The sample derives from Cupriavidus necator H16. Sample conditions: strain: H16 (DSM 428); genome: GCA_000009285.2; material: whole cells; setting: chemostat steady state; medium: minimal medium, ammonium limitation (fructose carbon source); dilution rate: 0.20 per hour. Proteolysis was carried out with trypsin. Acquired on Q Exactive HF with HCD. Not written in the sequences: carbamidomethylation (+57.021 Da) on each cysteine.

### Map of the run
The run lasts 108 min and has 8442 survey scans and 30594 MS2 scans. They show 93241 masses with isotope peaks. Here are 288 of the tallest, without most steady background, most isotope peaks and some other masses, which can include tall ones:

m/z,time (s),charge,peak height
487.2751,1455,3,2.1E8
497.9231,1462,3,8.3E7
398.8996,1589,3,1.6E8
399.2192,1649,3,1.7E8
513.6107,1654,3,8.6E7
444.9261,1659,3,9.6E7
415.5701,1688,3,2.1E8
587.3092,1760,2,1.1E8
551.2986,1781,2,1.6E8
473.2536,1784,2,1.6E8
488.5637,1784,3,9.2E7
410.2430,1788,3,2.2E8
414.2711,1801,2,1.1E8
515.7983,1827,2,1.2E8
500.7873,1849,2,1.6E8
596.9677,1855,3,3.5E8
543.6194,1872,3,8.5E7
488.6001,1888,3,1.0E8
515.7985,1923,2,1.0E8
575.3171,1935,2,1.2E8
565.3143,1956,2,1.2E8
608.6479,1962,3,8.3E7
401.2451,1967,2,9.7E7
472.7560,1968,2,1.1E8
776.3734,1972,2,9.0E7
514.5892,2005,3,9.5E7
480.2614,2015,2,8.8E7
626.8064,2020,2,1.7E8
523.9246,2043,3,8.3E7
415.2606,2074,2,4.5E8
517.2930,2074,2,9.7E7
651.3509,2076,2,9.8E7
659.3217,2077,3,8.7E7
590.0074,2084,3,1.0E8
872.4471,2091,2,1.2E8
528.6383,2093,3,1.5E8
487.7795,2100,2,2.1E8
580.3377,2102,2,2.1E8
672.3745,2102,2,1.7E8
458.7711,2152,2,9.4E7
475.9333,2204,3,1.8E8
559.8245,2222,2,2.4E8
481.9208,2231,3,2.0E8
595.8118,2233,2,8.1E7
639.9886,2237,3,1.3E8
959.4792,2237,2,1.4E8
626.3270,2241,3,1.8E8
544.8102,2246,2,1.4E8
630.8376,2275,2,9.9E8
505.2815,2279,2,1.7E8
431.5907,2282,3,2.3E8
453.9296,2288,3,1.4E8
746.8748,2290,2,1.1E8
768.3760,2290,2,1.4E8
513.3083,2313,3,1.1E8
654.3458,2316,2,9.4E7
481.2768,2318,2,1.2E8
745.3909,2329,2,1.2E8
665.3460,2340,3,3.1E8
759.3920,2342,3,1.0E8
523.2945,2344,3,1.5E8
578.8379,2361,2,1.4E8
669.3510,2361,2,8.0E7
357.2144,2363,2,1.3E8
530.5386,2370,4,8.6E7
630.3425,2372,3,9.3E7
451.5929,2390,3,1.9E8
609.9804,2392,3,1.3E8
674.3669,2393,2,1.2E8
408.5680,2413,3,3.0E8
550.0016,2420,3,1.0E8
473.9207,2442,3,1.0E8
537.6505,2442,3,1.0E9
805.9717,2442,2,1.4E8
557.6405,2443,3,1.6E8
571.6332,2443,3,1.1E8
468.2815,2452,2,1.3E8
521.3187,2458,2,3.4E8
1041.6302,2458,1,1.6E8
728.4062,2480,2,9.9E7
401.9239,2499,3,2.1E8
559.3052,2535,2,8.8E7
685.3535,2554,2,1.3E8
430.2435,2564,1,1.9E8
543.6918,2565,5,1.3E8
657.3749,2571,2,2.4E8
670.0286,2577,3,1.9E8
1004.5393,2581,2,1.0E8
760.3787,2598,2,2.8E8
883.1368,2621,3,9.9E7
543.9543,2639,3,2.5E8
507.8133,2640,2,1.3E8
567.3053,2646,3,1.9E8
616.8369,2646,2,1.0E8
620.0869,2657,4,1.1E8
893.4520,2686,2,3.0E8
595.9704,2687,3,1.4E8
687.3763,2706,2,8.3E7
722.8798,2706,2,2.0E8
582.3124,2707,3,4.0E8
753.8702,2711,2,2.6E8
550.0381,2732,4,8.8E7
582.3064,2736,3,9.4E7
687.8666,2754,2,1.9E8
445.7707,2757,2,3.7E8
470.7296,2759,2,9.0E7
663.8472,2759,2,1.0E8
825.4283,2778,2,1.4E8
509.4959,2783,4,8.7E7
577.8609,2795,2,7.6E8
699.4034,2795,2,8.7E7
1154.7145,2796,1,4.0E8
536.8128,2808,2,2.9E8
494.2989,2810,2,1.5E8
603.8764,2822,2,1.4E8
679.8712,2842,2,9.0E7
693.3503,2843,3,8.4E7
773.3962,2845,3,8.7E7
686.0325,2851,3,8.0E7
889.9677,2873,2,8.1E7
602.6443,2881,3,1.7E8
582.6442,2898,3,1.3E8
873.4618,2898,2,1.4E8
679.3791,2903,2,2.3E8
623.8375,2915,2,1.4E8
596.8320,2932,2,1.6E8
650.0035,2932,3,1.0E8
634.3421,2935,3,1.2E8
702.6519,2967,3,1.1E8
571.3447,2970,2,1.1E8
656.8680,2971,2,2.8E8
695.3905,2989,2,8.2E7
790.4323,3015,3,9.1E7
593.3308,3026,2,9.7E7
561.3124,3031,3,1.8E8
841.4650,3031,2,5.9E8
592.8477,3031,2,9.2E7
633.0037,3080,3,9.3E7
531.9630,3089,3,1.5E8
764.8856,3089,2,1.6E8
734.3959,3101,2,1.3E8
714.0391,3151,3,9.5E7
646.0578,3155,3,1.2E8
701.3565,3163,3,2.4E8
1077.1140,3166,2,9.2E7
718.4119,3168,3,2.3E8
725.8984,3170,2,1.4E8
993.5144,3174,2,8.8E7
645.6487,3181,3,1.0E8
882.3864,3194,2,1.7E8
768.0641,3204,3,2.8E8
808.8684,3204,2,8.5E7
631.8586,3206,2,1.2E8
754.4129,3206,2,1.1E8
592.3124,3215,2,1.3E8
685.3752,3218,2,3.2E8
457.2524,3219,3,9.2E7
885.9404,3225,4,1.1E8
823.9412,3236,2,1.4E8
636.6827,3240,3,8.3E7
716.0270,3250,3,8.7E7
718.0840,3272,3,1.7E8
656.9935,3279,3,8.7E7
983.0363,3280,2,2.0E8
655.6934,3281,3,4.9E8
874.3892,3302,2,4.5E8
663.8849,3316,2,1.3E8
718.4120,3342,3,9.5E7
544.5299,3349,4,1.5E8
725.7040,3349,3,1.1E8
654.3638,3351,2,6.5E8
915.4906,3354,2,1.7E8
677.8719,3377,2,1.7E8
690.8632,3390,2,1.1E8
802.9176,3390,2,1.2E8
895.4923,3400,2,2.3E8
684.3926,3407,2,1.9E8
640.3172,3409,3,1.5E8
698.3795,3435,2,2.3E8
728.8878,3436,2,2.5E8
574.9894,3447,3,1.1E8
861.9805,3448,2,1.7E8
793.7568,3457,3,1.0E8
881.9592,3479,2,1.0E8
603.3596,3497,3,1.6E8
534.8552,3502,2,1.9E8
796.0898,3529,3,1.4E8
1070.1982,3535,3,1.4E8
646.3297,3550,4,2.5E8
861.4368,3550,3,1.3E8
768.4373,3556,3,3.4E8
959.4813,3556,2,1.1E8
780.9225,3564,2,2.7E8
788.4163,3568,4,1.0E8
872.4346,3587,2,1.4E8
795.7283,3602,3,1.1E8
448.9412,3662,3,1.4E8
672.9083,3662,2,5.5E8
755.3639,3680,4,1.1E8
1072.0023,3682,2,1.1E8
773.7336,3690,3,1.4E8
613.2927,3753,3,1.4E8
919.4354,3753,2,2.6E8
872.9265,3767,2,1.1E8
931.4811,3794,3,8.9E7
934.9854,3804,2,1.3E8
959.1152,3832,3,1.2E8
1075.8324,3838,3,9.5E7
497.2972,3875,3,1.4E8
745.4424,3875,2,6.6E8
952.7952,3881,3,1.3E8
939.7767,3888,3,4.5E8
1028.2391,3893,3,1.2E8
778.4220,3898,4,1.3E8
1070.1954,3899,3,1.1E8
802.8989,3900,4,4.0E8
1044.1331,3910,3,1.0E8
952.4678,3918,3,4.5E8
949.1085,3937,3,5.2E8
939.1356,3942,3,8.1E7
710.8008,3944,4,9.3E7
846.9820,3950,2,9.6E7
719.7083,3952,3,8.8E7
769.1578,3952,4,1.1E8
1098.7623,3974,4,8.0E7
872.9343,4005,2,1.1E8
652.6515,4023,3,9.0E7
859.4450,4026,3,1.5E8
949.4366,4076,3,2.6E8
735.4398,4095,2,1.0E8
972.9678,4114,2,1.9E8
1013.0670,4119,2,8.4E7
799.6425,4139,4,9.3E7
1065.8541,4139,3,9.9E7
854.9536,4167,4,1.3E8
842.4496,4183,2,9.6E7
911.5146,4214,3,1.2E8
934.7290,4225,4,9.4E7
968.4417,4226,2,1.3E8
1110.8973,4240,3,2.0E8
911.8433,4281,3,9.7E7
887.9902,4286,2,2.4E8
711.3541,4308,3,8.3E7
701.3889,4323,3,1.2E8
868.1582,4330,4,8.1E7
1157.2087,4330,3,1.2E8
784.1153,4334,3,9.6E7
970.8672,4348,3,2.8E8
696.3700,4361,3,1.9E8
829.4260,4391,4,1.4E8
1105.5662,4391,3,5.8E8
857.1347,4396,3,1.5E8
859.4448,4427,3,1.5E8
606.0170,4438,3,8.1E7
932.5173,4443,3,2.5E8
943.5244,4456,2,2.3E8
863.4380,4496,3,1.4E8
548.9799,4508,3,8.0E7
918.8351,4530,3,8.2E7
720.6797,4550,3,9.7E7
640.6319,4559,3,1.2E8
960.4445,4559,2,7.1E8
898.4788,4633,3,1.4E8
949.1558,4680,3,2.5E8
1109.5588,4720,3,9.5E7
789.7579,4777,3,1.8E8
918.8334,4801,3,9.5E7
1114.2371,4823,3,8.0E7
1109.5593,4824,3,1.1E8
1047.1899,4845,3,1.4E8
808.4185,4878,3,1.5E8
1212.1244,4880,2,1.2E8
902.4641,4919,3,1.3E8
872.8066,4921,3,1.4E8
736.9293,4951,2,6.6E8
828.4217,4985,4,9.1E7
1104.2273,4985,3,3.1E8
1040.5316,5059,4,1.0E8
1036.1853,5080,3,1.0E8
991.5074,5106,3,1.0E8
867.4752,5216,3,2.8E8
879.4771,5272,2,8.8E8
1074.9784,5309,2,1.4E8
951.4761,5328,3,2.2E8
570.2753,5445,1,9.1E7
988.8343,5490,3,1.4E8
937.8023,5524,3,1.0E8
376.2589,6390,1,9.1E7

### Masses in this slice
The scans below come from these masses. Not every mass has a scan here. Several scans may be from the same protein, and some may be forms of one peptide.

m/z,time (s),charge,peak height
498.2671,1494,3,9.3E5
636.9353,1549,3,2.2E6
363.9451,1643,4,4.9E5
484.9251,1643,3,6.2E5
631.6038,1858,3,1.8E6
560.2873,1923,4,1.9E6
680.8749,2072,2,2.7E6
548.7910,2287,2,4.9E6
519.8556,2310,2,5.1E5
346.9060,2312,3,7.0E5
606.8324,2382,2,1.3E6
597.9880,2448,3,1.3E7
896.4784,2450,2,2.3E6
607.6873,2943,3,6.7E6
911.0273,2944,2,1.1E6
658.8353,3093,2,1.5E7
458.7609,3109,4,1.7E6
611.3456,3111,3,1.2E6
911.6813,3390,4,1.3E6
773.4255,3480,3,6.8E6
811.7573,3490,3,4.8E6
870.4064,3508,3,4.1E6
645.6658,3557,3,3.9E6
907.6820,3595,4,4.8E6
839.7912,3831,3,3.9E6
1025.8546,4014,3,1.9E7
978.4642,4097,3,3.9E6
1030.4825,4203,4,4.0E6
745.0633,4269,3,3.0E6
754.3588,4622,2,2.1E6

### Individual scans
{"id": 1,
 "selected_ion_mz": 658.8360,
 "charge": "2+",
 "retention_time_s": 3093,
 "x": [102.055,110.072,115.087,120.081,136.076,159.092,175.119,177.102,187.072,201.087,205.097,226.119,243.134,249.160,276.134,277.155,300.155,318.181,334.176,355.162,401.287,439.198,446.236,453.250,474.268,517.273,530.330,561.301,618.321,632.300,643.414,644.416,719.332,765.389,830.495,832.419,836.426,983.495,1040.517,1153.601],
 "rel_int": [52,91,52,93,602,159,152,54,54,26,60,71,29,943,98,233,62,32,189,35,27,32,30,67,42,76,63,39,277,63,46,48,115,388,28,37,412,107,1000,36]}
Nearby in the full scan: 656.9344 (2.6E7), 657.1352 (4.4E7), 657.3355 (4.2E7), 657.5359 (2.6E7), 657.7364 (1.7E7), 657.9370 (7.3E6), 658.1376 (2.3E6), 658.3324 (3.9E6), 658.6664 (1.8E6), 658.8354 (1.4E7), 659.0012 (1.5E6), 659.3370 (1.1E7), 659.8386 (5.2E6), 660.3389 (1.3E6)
Peptide call: YIGFAFGSGLER 99%
Protein: Phenylalanine--tRNA ligase alpha subunit (pheS, Q0KBY9)
Labelled peaks: y10 (1040.517), a2 (249.160), imm. Y (136.076), y8 (836.426), y7 (765.389), y6 (618.321), b2 (277.155), b3 (334.176), y1 (175.119), y9 (983.495), internal GFA (276.134), imm. F (120.081), internal GLE (300.155), internal GF (205.097), internal GF-CO (177.102), imm. E (102.055), y4 (474.268), y5 (561.301), y11 (1153.601), internal IGF (318.181), internal LE (243.134)

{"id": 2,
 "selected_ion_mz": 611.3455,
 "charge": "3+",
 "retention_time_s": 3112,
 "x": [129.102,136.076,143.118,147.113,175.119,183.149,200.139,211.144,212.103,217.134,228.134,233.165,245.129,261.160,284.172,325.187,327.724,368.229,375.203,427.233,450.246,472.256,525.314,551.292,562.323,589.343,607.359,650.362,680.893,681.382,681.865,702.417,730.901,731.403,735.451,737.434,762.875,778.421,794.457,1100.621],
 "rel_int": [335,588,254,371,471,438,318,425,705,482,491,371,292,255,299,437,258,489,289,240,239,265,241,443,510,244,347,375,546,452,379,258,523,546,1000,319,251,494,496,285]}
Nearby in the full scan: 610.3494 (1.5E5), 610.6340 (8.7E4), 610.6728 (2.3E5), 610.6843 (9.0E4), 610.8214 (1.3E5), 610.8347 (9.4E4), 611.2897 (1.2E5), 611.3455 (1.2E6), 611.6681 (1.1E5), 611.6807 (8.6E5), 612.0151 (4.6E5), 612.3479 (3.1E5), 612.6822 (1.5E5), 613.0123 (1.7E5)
Peptide call: FPNLFILDHPLIQHK 99%
Protein: Uracil phosphoribosyltransferase (upp, Q0KD57)
Labelled peaks: y6 (735.451), y11++ (680.893), y14+++ (562.323), y13++ (794.457), y6++ (368.229), a2 (217.134), internal PNL (325.187), y1 (147.113), y10++ (607.359), y1-H2O (129.102), y12++ (737.434), y2 (284.172), b2 (245.129), internal NLF (375.203), y9 (1100.621), b4 (472.256), internal PLIQH (589.343), y4 (525.314)

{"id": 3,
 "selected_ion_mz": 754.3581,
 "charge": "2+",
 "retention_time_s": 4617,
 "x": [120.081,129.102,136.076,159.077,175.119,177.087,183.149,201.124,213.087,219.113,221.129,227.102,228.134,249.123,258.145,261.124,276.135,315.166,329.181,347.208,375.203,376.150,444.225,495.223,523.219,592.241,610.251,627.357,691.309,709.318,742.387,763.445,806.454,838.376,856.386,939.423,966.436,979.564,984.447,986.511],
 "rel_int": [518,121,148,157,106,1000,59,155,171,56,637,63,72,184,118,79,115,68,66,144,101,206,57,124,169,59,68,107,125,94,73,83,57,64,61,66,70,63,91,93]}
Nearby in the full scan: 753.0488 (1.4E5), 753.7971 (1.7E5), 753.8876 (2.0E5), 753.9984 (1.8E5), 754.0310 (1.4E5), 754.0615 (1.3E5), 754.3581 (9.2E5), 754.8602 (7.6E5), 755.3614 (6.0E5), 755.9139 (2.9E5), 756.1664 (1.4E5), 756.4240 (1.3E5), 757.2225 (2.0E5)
Peptide call: none found

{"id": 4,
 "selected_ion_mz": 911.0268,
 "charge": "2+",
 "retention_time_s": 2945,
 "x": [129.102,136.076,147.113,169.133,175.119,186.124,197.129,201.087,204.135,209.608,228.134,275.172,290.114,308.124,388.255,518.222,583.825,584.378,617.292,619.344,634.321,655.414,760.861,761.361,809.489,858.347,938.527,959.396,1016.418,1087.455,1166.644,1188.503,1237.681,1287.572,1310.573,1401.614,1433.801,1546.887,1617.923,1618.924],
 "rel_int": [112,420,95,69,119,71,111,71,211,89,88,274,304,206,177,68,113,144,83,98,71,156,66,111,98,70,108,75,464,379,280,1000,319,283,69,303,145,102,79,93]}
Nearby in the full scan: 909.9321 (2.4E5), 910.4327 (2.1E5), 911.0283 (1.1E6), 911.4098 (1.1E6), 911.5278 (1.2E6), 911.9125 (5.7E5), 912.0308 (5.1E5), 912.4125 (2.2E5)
Peptide call: RIETPLVELDAPVIAGK 99%
Protein: Uracil phosphoribosyltransferase (upp, Q0KD57)
Labelled peaks: b11 (1237.681), b10 (1166.644), y3 (275.172), y2 (204.135), y4 (388.255), y7 (655.414), b13 (1433.801), y6 (584.378), b10++ (583.825), y1-H2O (129.102), b8 (938.527), b14 (1546.887), b7 (809.489), b11++ (619.344), y1 (147.113), b15 M+1 (1618.924), b15 (1617.923), y2-H2O (186.124)
Probably co-isolated: GSYLNVTAGTMEEMYR (2+), giving y1 (175.119), b3 (308.124), b6 (634.321), y6 (858.347), y7 (959.396), y8 (1016.418), y9 (1087.455), y10 (1188.503), y11 (1287.572), y12 (1401.614)

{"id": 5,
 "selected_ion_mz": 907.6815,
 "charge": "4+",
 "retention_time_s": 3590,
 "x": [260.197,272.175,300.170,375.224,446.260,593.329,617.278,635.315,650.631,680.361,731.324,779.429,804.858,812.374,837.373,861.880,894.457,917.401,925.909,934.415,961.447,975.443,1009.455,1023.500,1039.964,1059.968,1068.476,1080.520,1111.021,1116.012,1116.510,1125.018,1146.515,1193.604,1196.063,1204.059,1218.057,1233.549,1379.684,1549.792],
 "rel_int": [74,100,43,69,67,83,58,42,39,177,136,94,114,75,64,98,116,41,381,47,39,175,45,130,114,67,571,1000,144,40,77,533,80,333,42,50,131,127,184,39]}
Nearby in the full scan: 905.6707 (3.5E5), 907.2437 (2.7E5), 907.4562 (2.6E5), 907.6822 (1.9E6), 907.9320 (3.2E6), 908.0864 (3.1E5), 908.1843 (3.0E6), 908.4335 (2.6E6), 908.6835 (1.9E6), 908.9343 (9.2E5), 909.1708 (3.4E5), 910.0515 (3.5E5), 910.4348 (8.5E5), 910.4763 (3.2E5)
Peptide call: TYRVDSDATHSPMFNQVEGLWIGEDVSFADLK 99%
Protein: Phenylalanine--tRNA ligase alpha subunit (pheS, Q0KBY9)
Labelled peaks: y10 (1080.520), b19++ (1068.476), b20++ (1125.018), b16++ (925.909), y11 (1193.604), y12 (1379.684), y6 (680.361), b17++ (975.443), b13++ (731.324), b21++ (1218.057), y9 (1023.500), b11 (1233.549), y8 (894.457), b18++ (1039.964), b14++ (804.858), internal LW-CO (272.175), b15++ (861.880), y7 (779.429), y5 (593.329), b10 (1146.515), b20-NH3++ (1116.510), b21+++ (812.374), y2 (260.197), y3 (375.224), y4 (446.260), b19-NH3++ (1059.968), b7 (837.373), b11++ (617.278), b9 (1009.455), internal LW (300.170), b5 (635.315), b16-NH3++ (917.401), b20-H2O++ (1116.012), y14 (1549.792), b17+++ (650.631)

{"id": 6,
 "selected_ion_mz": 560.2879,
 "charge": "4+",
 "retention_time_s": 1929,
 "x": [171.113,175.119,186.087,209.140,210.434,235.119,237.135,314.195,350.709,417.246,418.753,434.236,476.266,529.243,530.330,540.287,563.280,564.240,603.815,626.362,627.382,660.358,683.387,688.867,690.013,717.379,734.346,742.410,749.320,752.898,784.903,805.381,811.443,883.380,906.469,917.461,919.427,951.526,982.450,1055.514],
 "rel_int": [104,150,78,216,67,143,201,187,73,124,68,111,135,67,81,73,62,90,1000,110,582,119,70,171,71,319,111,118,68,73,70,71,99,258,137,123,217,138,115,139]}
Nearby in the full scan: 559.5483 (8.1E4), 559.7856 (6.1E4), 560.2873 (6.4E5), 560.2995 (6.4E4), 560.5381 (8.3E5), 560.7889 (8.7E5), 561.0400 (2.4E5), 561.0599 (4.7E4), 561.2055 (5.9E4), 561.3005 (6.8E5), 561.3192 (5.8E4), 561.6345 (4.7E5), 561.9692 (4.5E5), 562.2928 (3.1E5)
Peptide call: GLPHAEEAGGLSGRPVFEASTR 99%
Protein: Dihydroorotate dehydrogenase (quinone) (pyrD, Q0KBT4)
Labelled peaks: y11++ (603.815), y14++ (717.379), b10 (919.427), y13++ (688.867), y1 (175.119), internal PH (235.119), y8 (906.469), b5 (476.266), y18++ (917.461), y12++ (660.358), y4 (434.236), b7 (734.346), b2 (171.113), internal PHAEE (564.240), internal AGG (186.087), y15++ (752.898), y20+++ (690.013), b8 (805.381), y5 (563.280)

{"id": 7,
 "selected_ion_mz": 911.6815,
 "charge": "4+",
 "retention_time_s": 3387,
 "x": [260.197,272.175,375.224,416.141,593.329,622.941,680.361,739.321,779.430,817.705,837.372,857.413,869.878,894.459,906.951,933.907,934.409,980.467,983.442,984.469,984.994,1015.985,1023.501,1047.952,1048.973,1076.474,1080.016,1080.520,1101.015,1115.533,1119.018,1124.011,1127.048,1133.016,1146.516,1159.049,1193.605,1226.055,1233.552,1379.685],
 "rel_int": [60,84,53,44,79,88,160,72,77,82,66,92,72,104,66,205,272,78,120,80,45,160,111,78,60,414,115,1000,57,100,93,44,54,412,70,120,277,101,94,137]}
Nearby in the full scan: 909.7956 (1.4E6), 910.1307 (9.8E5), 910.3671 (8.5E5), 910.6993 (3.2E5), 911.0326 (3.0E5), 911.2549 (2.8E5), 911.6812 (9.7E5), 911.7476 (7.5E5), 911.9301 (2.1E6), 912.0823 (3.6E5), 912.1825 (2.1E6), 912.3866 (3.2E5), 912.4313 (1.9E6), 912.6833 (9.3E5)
Against scan 5, this peptide measures about 16.00 Da heavier. Recurring here: scan 5's y5, y6, y7, y8, y9, y10, y11 and y12. Moved by the same mass, divided by the ion's charge: scan 5's b13++ to 739.321, b15++ to 869.878, b16++ to 933.907, b17++ to 983.442, b19++ to 1076.474.
Peptide call: TYRVDSDATHSPM[+15.9949]FNQVEGLWIGEDVSFADLK 99%
Protein: Phenylalanine--tRNA ligase alpha subunit (pheS, Q0KBY9)
Labelled peaks: y10 (1080.520), b19++ (1076.474), b20++ (1133.016), y11 (1193.605), b16++ M+1 (934.409), b16++ (933.907), y6 (680.361), y12 (1379.685), b17++ (983.442), y9 (1023.501), y8 (894.459), b21++ (1226.055), b11 (1233.552), b16+++ (622.941), b21+++ (817.705), y5 (593.329), y7 (779.430), b13++ (739.321), b15++ (869.878), b10 (1146.516), b7 (837.372), y2 (260.197), y3 (375.224), b20-H2O++ (1124.011)

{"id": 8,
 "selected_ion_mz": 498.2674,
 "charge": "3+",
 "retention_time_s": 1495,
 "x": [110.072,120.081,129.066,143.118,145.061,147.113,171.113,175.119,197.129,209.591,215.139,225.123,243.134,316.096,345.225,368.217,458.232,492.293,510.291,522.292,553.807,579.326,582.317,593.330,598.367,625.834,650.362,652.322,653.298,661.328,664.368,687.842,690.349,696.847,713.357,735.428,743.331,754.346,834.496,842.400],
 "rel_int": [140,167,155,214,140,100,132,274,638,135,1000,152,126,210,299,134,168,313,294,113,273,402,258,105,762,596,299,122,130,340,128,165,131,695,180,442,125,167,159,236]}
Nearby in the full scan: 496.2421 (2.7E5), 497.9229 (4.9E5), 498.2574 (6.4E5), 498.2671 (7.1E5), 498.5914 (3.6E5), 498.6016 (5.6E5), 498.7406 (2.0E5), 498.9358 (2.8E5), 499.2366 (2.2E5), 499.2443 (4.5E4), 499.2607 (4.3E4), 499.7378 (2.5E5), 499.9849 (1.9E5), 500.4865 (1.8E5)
Peptide call: EISGSGQVHPNVLR 99%
Protein: Phenylalanine--tRNA ligase alpha subunit (pheS, Q0KBY9)
Labelled peaks: a2 (215.139), y5 (598.367), y12++ (625.834), y6 (735.428), y9++ (510.291), y1 (175.119), y10++ (553.807), y11++ (582.317), y7 (834.496), b2-H2O (225.123), internal SG (145.061), imm. H (110.072), y6++ (368.217), b2 (243.134)

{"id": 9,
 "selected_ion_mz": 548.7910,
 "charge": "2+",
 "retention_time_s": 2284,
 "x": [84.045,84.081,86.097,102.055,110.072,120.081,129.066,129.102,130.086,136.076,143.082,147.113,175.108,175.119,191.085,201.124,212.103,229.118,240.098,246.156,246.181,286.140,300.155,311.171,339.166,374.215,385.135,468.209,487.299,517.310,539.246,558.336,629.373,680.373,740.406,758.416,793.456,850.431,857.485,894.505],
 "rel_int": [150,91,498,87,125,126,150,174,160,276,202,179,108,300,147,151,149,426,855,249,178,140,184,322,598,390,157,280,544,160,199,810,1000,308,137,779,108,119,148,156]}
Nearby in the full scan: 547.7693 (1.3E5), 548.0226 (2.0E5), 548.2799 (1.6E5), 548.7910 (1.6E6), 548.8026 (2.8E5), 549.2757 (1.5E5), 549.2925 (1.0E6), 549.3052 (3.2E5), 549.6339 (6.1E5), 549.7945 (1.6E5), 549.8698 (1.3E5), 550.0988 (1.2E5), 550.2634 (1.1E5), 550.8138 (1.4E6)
Peptide call: [-17.0265]-QQVEAALQAR 99%
Protein: Phenylalanine--tRNA ligase alpha subunit (pheS, Q0KBY9)
Labelled peaks: y6 (629.373), b2 (240.098), y5 (558.336), y7 (758.416), b3 (339.166), y4 (487.299), imm. L/I (86.097), internal VE (229.118), y3 (374.215), a3 (311.171), y1 (175.119), b4 (468.209), y2 (246.156), internal AA (143.082), b5 (539.246), internal VEA (300.155), internal VE-CO (201.124), a1 (84.045), a2 (212.103), y8 (857.485), y7-H2O (740.406), imm. E (102.055)

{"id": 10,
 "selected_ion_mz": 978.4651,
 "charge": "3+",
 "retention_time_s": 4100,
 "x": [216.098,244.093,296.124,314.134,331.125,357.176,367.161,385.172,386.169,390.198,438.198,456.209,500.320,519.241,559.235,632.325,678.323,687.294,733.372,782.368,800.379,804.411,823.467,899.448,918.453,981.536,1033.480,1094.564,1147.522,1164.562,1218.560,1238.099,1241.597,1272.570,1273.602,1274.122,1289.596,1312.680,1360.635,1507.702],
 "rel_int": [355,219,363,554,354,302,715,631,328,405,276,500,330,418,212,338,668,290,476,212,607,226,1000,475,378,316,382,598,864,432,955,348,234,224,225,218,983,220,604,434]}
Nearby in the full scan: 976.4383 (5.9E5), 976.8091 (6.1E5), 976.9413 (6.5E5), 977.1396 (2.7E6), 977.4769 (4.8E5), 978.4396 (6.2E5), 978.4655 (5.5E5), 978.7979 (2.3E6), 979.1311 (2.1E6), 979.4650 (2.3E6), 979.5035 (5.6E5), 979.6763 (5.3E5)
Peptide call: SQDLDQIVADAQAAFAAANDNATLENEK 99%
Protein: Phenylalanine--tRNA ligase alpha subunit (pheS, Q0KBY9)
Labelled peaks: y12 (1289.596), y11 (1218.560), y10 (1147.522), b7 (800.379), y13 (1360.635), y6 (733.372), b8 (899.448), y14 (1507.702), y4 (519.241), y3 (390.198), y9 (1033.480), y8 (918.453), b2 (216.098), b3 (331.125), y5 (632.325), internal ADAQ (386.169), internal QDL (357.176), b6 (687.294), y7 (804.411), y12-NH3 (1272.570), internal QD (244.093), b5 (559.235), b7-H2O (782.368)

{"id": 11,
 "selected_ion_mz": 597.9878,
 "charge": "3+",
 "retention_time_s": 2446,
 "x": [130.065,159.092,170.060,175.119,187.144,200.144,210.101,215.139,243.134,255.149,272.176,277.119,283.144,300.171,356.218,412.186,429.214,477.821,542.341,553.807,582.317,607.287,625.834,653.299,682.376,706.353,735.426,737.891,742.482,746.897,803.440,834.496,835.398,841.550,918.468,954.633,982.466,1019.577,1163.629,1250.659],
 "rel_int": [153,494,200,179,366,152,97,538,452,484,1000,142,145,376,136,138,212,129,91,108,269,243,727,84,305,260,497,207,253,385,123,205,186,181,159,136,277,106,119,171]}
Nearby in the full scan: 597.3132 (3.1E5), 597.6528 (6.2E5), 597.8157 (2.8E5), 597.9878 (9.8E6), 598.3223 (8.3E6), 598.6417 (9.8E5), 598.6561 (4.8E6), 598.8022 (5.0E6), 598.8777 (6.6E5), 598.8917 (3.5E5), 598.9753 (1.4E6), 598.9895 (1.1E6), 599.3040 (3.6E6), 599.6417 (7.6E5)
Compared with scan 8, the neutral mass is about 299.16 Da heavier. Shared peaks include that scan's y1, y6, y7, y10++, y11++ and y12++.
Peptide call: WLEISGSGQVHPNVLR 99%
Protein: Phenylalanine--tRNA ligase alpha subunit (pheS, Q0KBY9)
Labelled peaks: a2 (272.176), y12++ (625.834), y6 (735.426), imm. W (159.092), internal LE (243.134), y14++ (746.897), b2 (300.171), y13++ (682.376), y11++ (582.317), b3 (429.214), y14-H2O++ (737.891), y7 (834.496), y1 (175.119), y12 (1250.659), internal LEI (356.218), y15++ (803.440), y11 (1163.629), y10++ (553.807), y9 (1019.577)
Probably co-isolated: TLFEVGEM[+15.9949]VR (2+), giving b2 (215.139), y5 (607.287), y6 (706.353), y7 (835.398), y8 (982.466)

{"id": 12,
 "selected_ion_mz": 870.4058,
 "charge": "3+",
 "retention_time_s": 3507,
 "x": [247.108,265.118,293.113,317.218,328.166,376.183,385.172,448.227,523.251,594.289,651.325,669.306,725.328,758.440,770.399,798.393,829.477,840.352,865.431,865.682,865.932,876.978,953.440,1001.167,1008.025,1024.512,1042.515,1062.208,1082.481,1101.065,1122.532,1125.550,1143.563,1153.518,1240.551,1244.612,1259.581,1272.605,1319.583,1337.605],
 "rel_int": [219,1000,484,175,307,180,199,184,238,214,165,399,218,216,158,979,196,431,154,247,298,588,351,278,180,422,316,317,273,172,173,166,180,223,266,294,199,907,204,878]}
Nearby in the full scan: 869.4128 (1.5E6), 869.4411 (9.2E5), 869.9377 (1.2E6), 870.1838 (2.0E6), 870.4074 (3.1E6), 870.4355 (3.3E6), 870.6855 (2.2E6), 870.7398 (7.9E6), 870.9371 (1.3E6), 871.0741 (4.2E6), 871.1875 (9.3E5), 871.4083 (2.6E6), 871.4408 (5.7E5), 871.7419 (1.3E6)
Peptide call: FRPSYFPFTEPSAEIDMAFGN[+0.9840]GK 95%
Protein: Phenylalanine--tRNA ligase alpha subunit (pheS, Q0KBY9)
Labelled peaks: b6 (798.393), b10 (1272.605), y13 (1337.605), y8 (840.352), b8-H2O (1024.512), y13++ (669.306), y9 (953.440), b8 (1042.515), a10 (1244.612), y10 (1082.481), y12 (1240.551), y5 (523.251), y11 (1153.518), y7 (725.328), y6 (594.289), y13-H2O (1319.583), internal EPSA (385.172), b7++ (448.227), y4 (376.183), b9 (1143.563), b9-H2O (1125.550), b5 (651.325), a6 (770.399)

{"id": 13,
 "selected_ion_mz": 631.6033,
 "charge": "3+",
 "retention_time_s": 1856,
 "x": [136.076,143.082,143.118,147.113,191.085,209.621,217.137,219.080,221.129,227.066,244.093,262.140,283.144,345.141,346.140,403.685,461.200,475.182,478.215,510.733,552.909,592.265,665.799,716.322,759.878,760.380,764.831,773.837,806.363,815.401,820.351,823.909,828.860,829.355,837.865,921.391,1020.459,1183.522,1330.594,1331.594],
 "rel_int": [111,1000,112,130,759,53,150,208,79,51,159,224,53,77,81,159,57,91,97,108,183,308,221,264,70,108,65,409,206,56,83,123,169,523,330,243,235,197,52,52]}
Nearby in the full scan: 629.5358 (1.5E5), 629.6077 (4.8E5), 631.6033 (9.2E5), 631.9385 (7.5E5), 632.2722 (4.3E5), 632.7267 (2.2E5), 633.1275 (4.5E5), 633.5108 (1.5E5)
Peptide call: SMQDTFYVDGRDSEDK 99%
Protein: Phenylalanine--tRNA ligase alpha subunit (pheS, Q0KBY9)
Labelled peaks: a2 (191.085), y14-NH3++ (829.355), y13++ (773.837), y14++ (837.865), y10++ (592.265), y12++ (716.322), y8 (921.391), y9 (1020.459), y2 (262.140), y11++ (665.799), b2 (219.080), y7 (806.363), y10 (1183.522), y14-H2O++ (828.860), y7++ (403.685), internal QD (244.093), y1 (147.113), imm. Y (136.076), y9++ (510.733), y4 (478.215), internal QDT (345.141), y13-H2O++ (764.831), y8++ (461.200), y11 M+1 (1331.594), y11 (1330.594)

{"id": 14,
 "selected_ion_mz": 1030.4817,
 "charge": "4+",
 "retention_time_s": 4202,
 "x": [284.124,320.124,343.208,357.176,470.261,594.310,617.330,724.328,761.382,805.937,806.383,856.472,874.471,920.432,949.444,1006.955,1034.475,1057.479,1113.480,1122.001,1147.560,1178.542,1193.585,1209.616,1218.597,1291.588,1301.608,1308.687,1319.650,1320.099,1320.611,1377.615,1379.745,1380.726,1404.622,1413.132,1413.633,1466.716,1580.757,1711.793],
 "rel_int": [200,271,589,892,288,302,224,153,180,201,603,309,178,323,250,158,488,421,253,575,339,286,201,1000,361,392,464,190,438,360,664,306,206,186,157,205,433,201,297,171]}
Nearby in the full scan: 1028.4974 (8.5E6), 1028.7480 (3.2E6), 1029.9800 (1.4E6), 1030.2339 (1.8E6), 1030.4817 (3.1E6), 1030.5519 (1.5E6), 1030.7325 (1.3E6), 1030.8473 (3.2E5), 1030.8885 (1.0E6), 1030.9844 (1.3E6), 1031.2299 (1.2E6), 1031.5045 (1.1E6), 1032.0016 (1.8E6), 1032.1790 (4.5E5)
Peptide call: VEQIFGSIGFDVADGPEIETDWMNFTALNNPDNHPAR picked at isotope +2 99%
Protein: Phenylalanine--tRNA ligase alpha subunit (pheS, Q0KBY9)
Labelled peaks: b3 (357.176), y23++ M+1 (1320.611), y7 (806.383), y3 (343.208), y19++ (1122.001), y9 (1034.475), y12 (1319.650), y25++ M+1 (1413.633), y18++ (1057.479), y22++ (1291.588), y11 (1218.597), y23++ (1320.099), y10 (1147.560), y8 (920.432), y24++ (1377.615), y5 (594.310), y14 (1580.757), b4 (470.261), y20++ (1178.542), internal GFD (320.124), y19-NH3++ (1113.480), y16++ (949.444), b5 (617.330), y25++ (1413.132), b11 (1193.585), y13 (1466.716), internal GPE (284.124), b7 (761.382), b8 (874.471), y15 (1711.793), y17++ (1006.955), y25-NH3++ (1404.622)

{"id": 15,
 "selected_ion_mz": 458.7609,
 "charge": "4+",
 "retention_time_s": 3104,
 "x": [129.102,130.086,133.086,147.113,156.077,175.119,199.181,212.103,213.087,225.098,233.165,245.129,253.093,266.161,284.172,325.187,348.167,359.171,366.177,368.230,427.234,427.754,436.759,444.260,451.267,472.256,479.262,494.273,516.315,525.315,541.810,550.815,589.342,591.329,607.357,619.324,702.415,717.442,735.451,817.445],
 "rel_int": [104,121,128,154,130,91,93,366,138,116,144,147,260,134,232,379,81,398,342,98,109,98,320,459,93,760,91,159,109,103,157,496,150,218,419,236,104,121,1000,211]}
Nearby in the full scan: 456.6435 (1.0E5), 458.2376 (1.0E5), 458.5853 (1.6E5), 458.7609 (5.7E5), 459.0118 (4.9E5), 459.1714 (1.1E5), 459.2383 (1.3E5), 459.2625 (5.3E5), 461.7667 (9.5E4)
The same neutral mass as scan 2, in a different charge state and at about the same time. Recurring here: scan 2's b2, b4, y1, y2, y4, y6, y6++ and y10++.
Peptide call: FPNLFILDHPLIQHK 99%
Protein: Uracil phosphoribosyltransferase (upp, Q0KD57)
Labelled peaks: y6 (735.451), b4 (472.256), y9++ (550.815), a4 (444.260), y10++ (607.357), b3 (359.171), internal PNL (325.187), internal PN (212.103), internal LDH (366.177), y7++ (436.759), internal DH (253.093), b5 (619.324), y2 (284.172), a5 (591.329), y8++ (494.273), y9-H2O++ (541.810), y1 (147.113), internal PLIQH (589.342), b2 (245.129), y2-H2O (266.161), y1-NH3 (130.086), internal DH-CO (225.098), y1-H2O (129.102), y4 (525.315), y6++ (368.230), internal ILDH (479.262)

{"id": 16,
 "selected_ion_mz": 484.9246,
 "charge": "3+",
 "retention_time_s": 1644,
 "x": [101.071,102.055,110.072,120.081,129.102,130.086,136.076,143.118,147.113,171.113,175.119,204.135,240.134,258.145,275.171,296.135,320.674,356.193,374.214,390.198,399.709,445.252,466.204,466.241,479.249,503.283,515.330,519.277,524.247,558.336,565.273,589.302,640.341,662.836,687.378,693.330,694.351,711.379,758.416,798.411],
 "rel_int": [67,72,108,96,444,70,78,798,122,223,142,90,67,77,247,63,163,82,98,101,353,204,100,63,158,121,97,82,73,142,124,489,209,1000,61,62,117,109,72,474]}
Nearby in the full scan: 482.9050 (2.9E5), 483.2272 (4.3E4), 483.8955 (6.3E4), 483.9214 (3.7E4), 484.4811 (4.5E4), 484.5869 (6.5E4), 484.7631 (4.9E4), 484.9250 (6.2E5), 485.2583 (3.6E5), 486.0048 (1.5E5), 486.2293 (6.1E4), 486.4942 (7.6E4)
Peptide call: KFFERDDIQVR 90%
Protein: Phenylalanine--tRNA ligase alpha subunit (pheS, Q0KBY9)
Labelled peaks: y10++ (662.836), y9++ (589.302), parent-NH3+++ (479.249), y1 (175.119), y4 (515.330), imm. F (120.081), imm. E (102.055), imm. Q (101.071)
Probably co-isolated: DAHAAVQAELAAQR (3+), giving y3 (374.214), y4 (445.252), b5 (466.204), y5 (558.336), b6 (565.273), y6 (687.378), b7 (693.330), y7 (758.416)

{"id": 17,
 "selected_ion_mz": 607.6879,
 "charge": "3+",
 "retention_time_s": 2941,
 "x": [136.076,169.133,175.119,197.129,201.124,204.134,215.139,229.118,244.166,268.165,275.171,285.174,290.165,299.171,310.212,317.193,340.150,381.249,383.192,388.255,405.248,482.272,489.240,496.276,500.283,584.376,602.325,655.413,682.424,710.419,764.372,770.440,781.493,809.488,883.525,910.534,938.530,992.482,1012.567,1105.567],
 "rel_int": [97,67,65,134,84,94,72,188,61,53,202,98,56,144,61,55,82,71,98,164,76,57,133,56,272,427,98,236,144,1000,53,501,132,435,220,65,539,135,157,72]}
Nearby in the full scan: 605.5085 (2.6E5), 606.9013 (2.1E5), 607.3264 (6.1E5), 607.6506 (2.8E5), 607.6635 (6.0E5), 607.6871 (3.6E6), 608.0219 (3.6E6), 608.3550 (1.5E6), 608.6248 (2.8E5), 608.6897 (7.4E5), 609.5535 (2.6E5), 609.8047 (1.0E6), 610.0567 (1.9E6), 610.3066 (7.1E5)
The same neutral mass as scan 4, at another charge and at about the same time. Shared peaks include scan 4's b7, b8, y2, y3, y4, y6 and y7.
Peptide call: RIETPLVELDAPVIAGK 99%
Protein: Uracil phosphoribosyltransferase (upp, Q0KD57)
Labelled peaks: b6 (710.419), b8 (938.530), y8 (770.440), b7 (809.488), y6 (584.376), b4 (500.283), y7 (655.413), y9 (883.525), y3 (275.171), internal VE (229.118), y4 (388.255), y10 (1012.567), a6 (682.424), b5++ (299.171), internal PV (197.129), a7 (781.493), internal DAPV (383.192), y2 (204.134), internal VE-CO (201.124), b7++ (405.248), internal APVI (381.249), internal PV-CO (169.133), a8 (910.534), y5++ (244.166), internal PLV (310.212), b4-H2O (482.272), b5-H2O++ (290.165), internal APV (268.165)

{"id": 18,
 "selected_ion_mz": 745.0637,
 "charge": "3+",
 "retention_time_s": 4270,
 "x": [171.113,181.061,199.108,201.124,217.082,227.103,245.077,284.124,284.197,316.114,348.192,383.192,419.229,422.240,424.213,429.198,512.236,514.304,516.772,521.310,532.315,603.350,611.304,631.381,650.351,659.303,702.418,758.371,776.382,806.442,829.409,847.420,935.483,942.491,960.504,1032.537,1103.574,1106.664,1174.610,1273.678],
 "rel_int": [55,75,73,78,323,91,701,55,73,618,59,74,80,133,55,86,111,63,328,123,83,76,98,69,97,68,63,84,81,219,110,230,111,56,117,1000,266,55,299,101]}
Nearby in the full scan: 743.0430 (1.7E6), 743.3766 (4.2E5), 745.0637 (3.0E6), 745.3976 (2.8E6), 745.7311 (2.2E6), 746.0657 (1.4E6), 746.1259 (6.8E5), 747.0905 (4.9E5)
Peptide call: DEAITFVALVAAPEGVEVFQK 99%
Protein: Uracil phosphoribosyltransferase (upp, Q0KD57)
Labelled peaks: y9 (1032.537), b2 (245.077), b3 (316.114), y9++ (516.772), a2 (217.082), y11 (1174.610), y10 (1103.574), b8 (847.420), y7 (806.442), y3 (422.240), y4 (521.310), b9 (960.504), b5-H2O (512.236), y8 (935.483), b8-H2O (829.409), y12 (1273.678), internal PEGVEV (611.304), y5 (650.351), internal PE (227.103), b4 (429.198), b7-H2O (758.371), b7 (776.382), internal TFVA (419.229), internal PEGV (383.192), internal VAL (284.197), internal PE-CO (199.108), b6-H2O (659.303), internal TFV (348.192), b9-H2O (942.491), internal VA (171.113), internal PEG (284.124)

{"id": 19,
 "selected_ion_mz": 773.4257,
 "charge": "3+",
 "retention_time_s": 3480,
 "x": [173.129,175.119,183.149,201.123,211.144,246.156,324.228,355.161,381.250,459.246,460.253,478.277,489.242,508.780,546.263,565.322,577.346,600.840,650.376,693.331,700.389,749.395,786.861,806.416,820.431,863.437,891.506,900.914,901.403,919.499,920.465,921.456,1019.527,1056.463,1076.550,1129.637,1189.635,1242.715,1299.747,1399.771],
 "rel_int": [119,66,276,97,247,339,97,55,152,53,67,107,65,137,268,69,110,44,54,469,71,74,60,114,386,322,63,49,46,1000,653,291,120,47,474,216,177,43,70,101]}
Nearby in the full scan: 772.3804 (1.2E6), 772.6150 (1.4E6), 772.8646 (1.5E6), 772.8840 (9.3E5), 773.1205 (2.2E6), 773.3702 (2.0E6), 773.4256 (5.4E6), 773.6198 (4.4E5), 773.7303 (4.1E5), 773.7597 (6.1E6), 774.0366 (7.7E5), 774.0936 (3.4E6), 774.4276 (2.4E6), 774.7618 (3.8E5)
Peptide call: ALHGVVGDAVPIIGVGGIFGGADAR 99%
Protein: Dihydroorotate dehydrogenase (quinone) (pyrD, Q0KBT4)
Labelled peaks: b10 (919.499), y10 (920.465), y12 (1076.550), y7 (693.331), b9 (820.431), y2 (246.156), y9 (863.437), internal PI-CO (183.149), y6 (546.263), internal PI (211.144), b12 (1129.637), y13 (1189.635), internal AVPI (381.250), b11++ (508.780), y11 (1019.527), y8 (806.416), b6 (577.346), b5 (478.277), y15 (1399.771), internal PII (324.228), b8 (749.395), y15++ (700.389), b14 (1299.747), b12++ (565.322), b10++ (460.253), y1 (175.119), y5 (489.242), a10 (891.506), b14++ (650.376), b13 (1242.715)

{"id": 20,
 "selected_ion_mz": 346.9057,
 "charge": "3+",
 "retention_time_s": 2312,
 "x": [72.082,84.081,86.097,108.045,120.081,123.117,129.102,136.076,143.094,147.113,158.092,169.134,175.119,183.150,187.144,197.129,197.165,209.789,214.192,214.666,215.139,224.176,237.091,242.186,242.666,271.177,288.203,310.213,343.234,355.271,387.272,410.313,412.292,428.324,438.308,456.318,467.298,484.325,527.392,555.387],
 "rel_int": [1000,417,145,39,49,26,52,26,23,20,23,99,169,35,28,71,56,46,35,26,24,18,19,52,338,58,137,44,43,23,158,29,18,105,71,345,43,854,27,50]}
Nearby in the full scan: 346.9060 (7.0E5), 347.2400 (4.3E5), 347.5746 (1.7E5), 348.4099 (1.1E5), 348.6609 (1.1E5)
Peptide call: KLTIVPVLR 99%
Protein: Uracil phosphoribosyltransferase (upp, Q0KD57)
Labelled peaks: imm. V (72.082), y4 (484.325), imm. K-NH3 (84.081), b4 (456.318), y4++ (242.666), y1 (175.119), y3 (387.272), imm. L/I (86.097), y2 (288.203), a4 (428.324), internal VP-CO (169.134), b4-H2O (438.308), internal VP (197.129), y2-NH3 (271.177), b2 (242.186), b5 (555.387), internal IVP (310.213), y4-NH3 (467.298), b3 (343.234), a2 (214.192), internal LT-CO (187.144), a5 (527.392), internal LT (215.139), y1-NH3 (158.092), b2-H2O (224.176)

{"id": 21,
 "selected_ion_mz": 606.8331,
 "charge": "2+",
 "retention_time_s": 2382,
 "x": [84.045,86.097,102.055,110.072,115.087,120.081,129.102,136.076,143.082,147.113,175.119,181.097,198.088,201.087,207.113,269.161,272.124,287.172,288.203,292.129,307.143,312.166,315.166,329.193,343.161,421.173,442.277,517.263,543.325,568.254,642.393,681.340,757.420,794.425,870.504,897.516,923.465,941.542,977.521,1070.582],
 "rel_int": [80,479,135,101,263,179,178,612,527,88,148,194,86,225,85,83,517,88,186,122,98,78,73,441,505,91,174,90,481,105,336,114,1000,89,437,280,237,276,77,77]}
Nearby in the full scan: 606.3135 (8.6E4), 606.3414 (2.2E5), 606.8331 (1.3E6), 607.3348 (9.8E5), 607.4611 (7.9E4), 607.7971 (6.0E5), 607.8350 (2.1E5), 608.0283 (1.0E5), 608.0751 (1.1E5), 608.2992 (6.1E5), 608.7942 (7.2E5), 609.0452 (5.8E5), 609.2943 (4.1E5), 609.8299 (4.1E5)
Peptide call: AAEAIDVTLPGR 99%
Protein: Phenylalanine--tRNA ligase alpha subunit (pheS, Q0KBY9)
Labelled peaks: y7 (757.420), b2 (143.082), b3 (272.124), b4 (343.161), y5 (543.325), imm. L/I (86.097), y3 (329.193), y8 (870.504), y6 (642.393), y9 (941.542), a2 (115.087), internal AE (201.087), y4 (442.277), y1 (175.119), imm. E (102.055), imm. E-H2O (84.045), y3-NH3 (312.166), y10 (1070.582), a4 (315.166)

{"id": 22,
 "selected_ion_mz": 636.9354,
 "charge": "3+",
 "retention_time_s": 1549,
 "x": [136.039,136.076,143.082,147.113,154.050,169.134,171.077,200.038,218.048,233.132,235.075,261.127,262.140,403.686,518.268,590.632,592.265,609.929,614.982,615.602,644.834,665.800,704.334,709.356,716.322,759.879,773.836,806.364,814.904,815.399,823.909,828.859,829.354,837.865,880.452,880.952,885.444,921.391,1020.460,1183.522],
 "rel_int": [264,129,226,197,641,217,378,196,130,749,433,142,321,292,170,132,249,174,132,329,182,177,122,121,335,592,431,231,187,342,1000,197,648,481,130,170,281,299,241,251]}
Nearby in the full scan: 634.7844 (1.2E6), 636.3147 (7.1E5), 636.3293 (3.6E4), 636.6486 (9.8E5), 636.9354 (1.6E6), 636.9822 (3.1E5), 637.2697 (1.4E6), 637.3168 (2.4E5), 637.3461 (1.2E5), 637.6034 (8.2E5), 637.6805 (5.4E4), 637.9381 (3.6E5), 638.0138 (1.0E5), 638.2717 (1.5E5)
Against scan 13, the neutral mass is about 16.00 Da heavier. Recurring here: that scan's y8, y9, y10, y10++, y11++, y12++, y13++ and y14++. Moved by the same mass: that scan's b2 to 235.075.
Peptide call: SM[+15.9949]QDTFYVDGRDSEDK 99%
Protein: Phenylalanine--tRNA ligase alpha subunit (pheS, Q0KBY9)
Labelled peaks: y14-NH3++ (829.354), y14++ (837.865), b2 (235.075), y13++ (773.836), b2-CH4SO (171.077), y12++ (716.322), parent-CH4SO+++ (615.602), y2 (262.140), y8 (921.391), y7++ (403.686), y10 (1183.522), y10++ (592.265), y9 (1020.460), y7 (806.364), y1 (147.113), y14-H2O++ (828.859), y11++ (665.800), imm. Y (136.076)

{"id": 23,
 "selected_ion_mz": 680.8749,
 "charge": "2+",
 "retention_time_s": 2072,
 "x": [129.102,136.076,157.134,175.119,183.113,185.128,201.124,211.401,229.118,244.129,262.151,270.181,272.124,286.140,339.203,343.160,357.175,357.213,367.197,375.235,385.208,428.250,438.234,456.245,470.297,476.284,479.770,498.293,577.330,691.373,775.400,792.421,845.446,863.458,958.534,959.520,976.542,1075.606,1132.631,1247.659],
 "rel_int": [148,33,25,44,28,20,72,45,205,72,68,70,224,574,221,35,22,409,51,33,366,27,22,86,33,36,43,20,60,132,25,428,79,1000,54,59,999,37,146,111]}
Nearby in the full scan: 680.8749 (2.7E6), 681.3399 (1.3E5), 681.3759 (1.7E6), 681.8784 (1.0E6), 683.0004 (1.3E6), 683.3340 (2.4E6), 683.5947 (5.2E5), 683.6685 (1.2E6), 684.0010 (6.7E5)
Peptide call: IDGVIATNTTISR 99%
Protein: Dihydroorotate dehydrogenase (quinone) (pyrD, Q0KBT4)
Labelled peaks: y8 (863.458), y9 (976.542), b3 (286.140), y7 (792.421), a4 (357.213), b4 (385.208), internal DGV (272.124), b2 (229.118), y11 (1132.631), y6 (691.373), y12 (1247.659), y8-H2O (845.446), a2 (201.124), internal GVI (270.181), y2 (262.151), y5 (577.330), y9-NH3 (959.520), y9-H2O (958.534), b4-H2O (367.197), y1 (175.119), y9-H2O++ (479.770), y10 (1075.606), y4 (476.284), y3 (375.235), a5 (470.297), y7-NH3 (775.400), internal IA-CO (157.134), internal IA (185.128), b5 (498.293)

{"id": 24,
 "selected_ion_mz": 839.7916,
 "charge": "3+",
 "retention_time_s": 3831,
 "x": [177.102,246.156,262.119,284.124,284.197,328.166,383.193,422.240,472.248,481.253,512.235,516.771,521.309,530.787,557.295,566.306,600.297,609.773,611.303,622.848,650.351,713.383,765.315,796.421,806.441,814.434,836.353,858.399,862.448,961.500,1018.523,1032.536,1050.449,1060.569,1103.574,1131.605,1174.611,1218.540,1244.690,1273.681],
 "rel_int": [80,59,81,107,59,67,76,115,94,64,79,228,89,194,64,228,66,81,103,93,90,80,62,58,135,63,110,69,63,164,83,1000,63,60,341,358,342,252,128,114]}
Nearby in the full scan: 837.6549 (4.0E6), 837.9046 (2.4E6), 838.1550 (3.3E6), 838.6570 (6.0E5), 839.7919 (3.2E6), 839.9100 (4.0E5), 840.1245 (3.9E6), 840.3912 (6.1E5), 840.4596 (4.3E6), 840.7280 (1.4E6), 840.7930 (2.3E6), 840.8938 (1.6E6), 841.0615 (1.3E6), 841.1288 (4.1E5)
Relative to scan 18, this peptide measures about 284.18 Da heavier. Shared peaks include scan 18's y4, y5, y7, y9, y9++, y10, y11 and y12. Moved by the same mass: scan 18's b3 to 600.297 (b6 here), b4 to 713.383 (b7 here), b7 to 1060.569 (b10 here), b8 to 1131.605 (b11 here), b9 to 1244.690 (b12 here).
Peptide call: GVKDEAITFVALVAAPEGVEVFQK 99%
Protein: Uracil phosphoribosyltransferase (upp, Q0KD57)
Labelled peaks: y9 (1032.536), b11 (1131.605), y11 (1174.611), y10 (1103.574), y9++ (516.771), b11++ (566.306), b10++ (530.787), b9 (961.500), y7 (806.441), b12 (1244.690), y3 (422.240), y12 (1273.681), internal PEG (284.124), internal PEGVEV (611.303), b9-H2O++ (472.248), b12++ (622.848), y5 (650.351), y4 (521.309), b7 (713.383), b5-NH3 (512.235), b4-NH3 (383.193), b6 (600.297), b9++ (481.253), b11-H2O++ (557.295), b8 (814.434), b10 (1060.569), internal VAL (284.197), b8-H2O (796.421)

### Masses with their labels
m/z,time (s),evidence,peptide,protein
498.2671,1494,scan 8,EISGSGQVHPNVLR,pheS
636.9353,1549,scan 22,SM[+15.9949]QDTFYVDGRDSEDK,pheS
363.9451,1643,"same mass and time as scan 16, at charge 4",KFFERDDIQVR,pheS
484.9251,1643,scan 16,KFFERDDIQVR,pheS
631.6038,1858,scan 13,SMQDTFYVDGRDSEDK,pheS
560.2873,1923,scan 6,GLPHAEEAGGLSGRPVFEASTR,pyrD
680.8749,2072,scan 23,IDGVIATNTTISR,pyrD
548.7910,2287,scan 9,[-17.0265]-QQVEAALQAR,pheS
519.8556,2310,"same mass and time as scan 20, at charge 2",KLTIVPVLR,upp
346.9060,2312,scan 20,KLTIVPVLR,upp
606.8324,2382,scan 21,AAEAIDVTLPGR,pheS
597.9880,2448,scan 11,WLEISGSGQVHPNVLR,pheS
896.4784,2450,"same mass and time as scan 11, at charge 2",WLEISGSGQVHPNVLR,pheS
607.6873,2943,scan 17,RIETPLVELDAPVIAGK,upp
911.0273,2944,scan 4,RIETPLVELDAPVIAGK,upp
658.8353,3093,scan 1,YIGFAFGSGLER,pheS
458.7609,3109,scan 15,FPNLFILDHPLIQHK,upp
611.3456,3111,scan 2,FPNLFILDHPLIQHK,upp
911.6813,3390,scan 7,TYRVDSDATHSPM[+15.9949]FNQVEGLWIGEDVSFADLK,pheS
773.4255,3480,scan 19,ALHGVVGDAVPIIGVGGIFGGADAR,pyrD
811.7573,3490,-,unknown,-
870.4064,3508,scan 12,FRPSYFPFTEPSAEIDMAFGN[+0.9840]GK,pheS
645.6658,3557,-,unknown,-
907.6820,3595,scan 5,TYRVDSDATHSPMFNQVEGLWIGEDVSFADLK,pheS
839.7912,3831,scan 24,GVKDEAITFVALVAAPEGVEVFQK,upp
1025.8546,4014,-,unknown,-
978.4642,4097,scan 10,SQDLDQIVADAQAAFAAANDNATLENEK,pheS
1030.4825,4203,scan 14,VEQIFGSIGFDVADGPEIETDWMNFTALNNPDNHPAR picked at isotope +2,pheS
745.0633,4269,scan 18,DEAITFVALVAAPEGVEVFQK,upp
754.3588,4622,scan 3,unknown,-

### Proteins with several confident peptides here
- Scans 1, 5, 7, 8, 9, 10, 11, 12, 13, 14, 16, 21 and 22: 11 peptides of Phenylalanine--tRNA ligase alpha subunit (pheS, Q0KBY9). These scans cover residues 2-29, 66-75, 89-100, 117-169, 208-239, 248-297 and 306-317 of its 343 residues.
- Scans 2, 4, 15, 17, 18, 20 and 24: 5 peptides of Uracil phosphoribosyltransferase (upp, Q0KD57). These scans cover residues 7-21, 60-85 and 155-178 of its 216 residues.
- Scans 6, 19 and 23: 3 peptides of Dihydroorotate dehydrogenase (quinone) (pyrD, Q0KBT4). These scans cover residues 245-257, 262-283 and 287-311 of its 344 residues.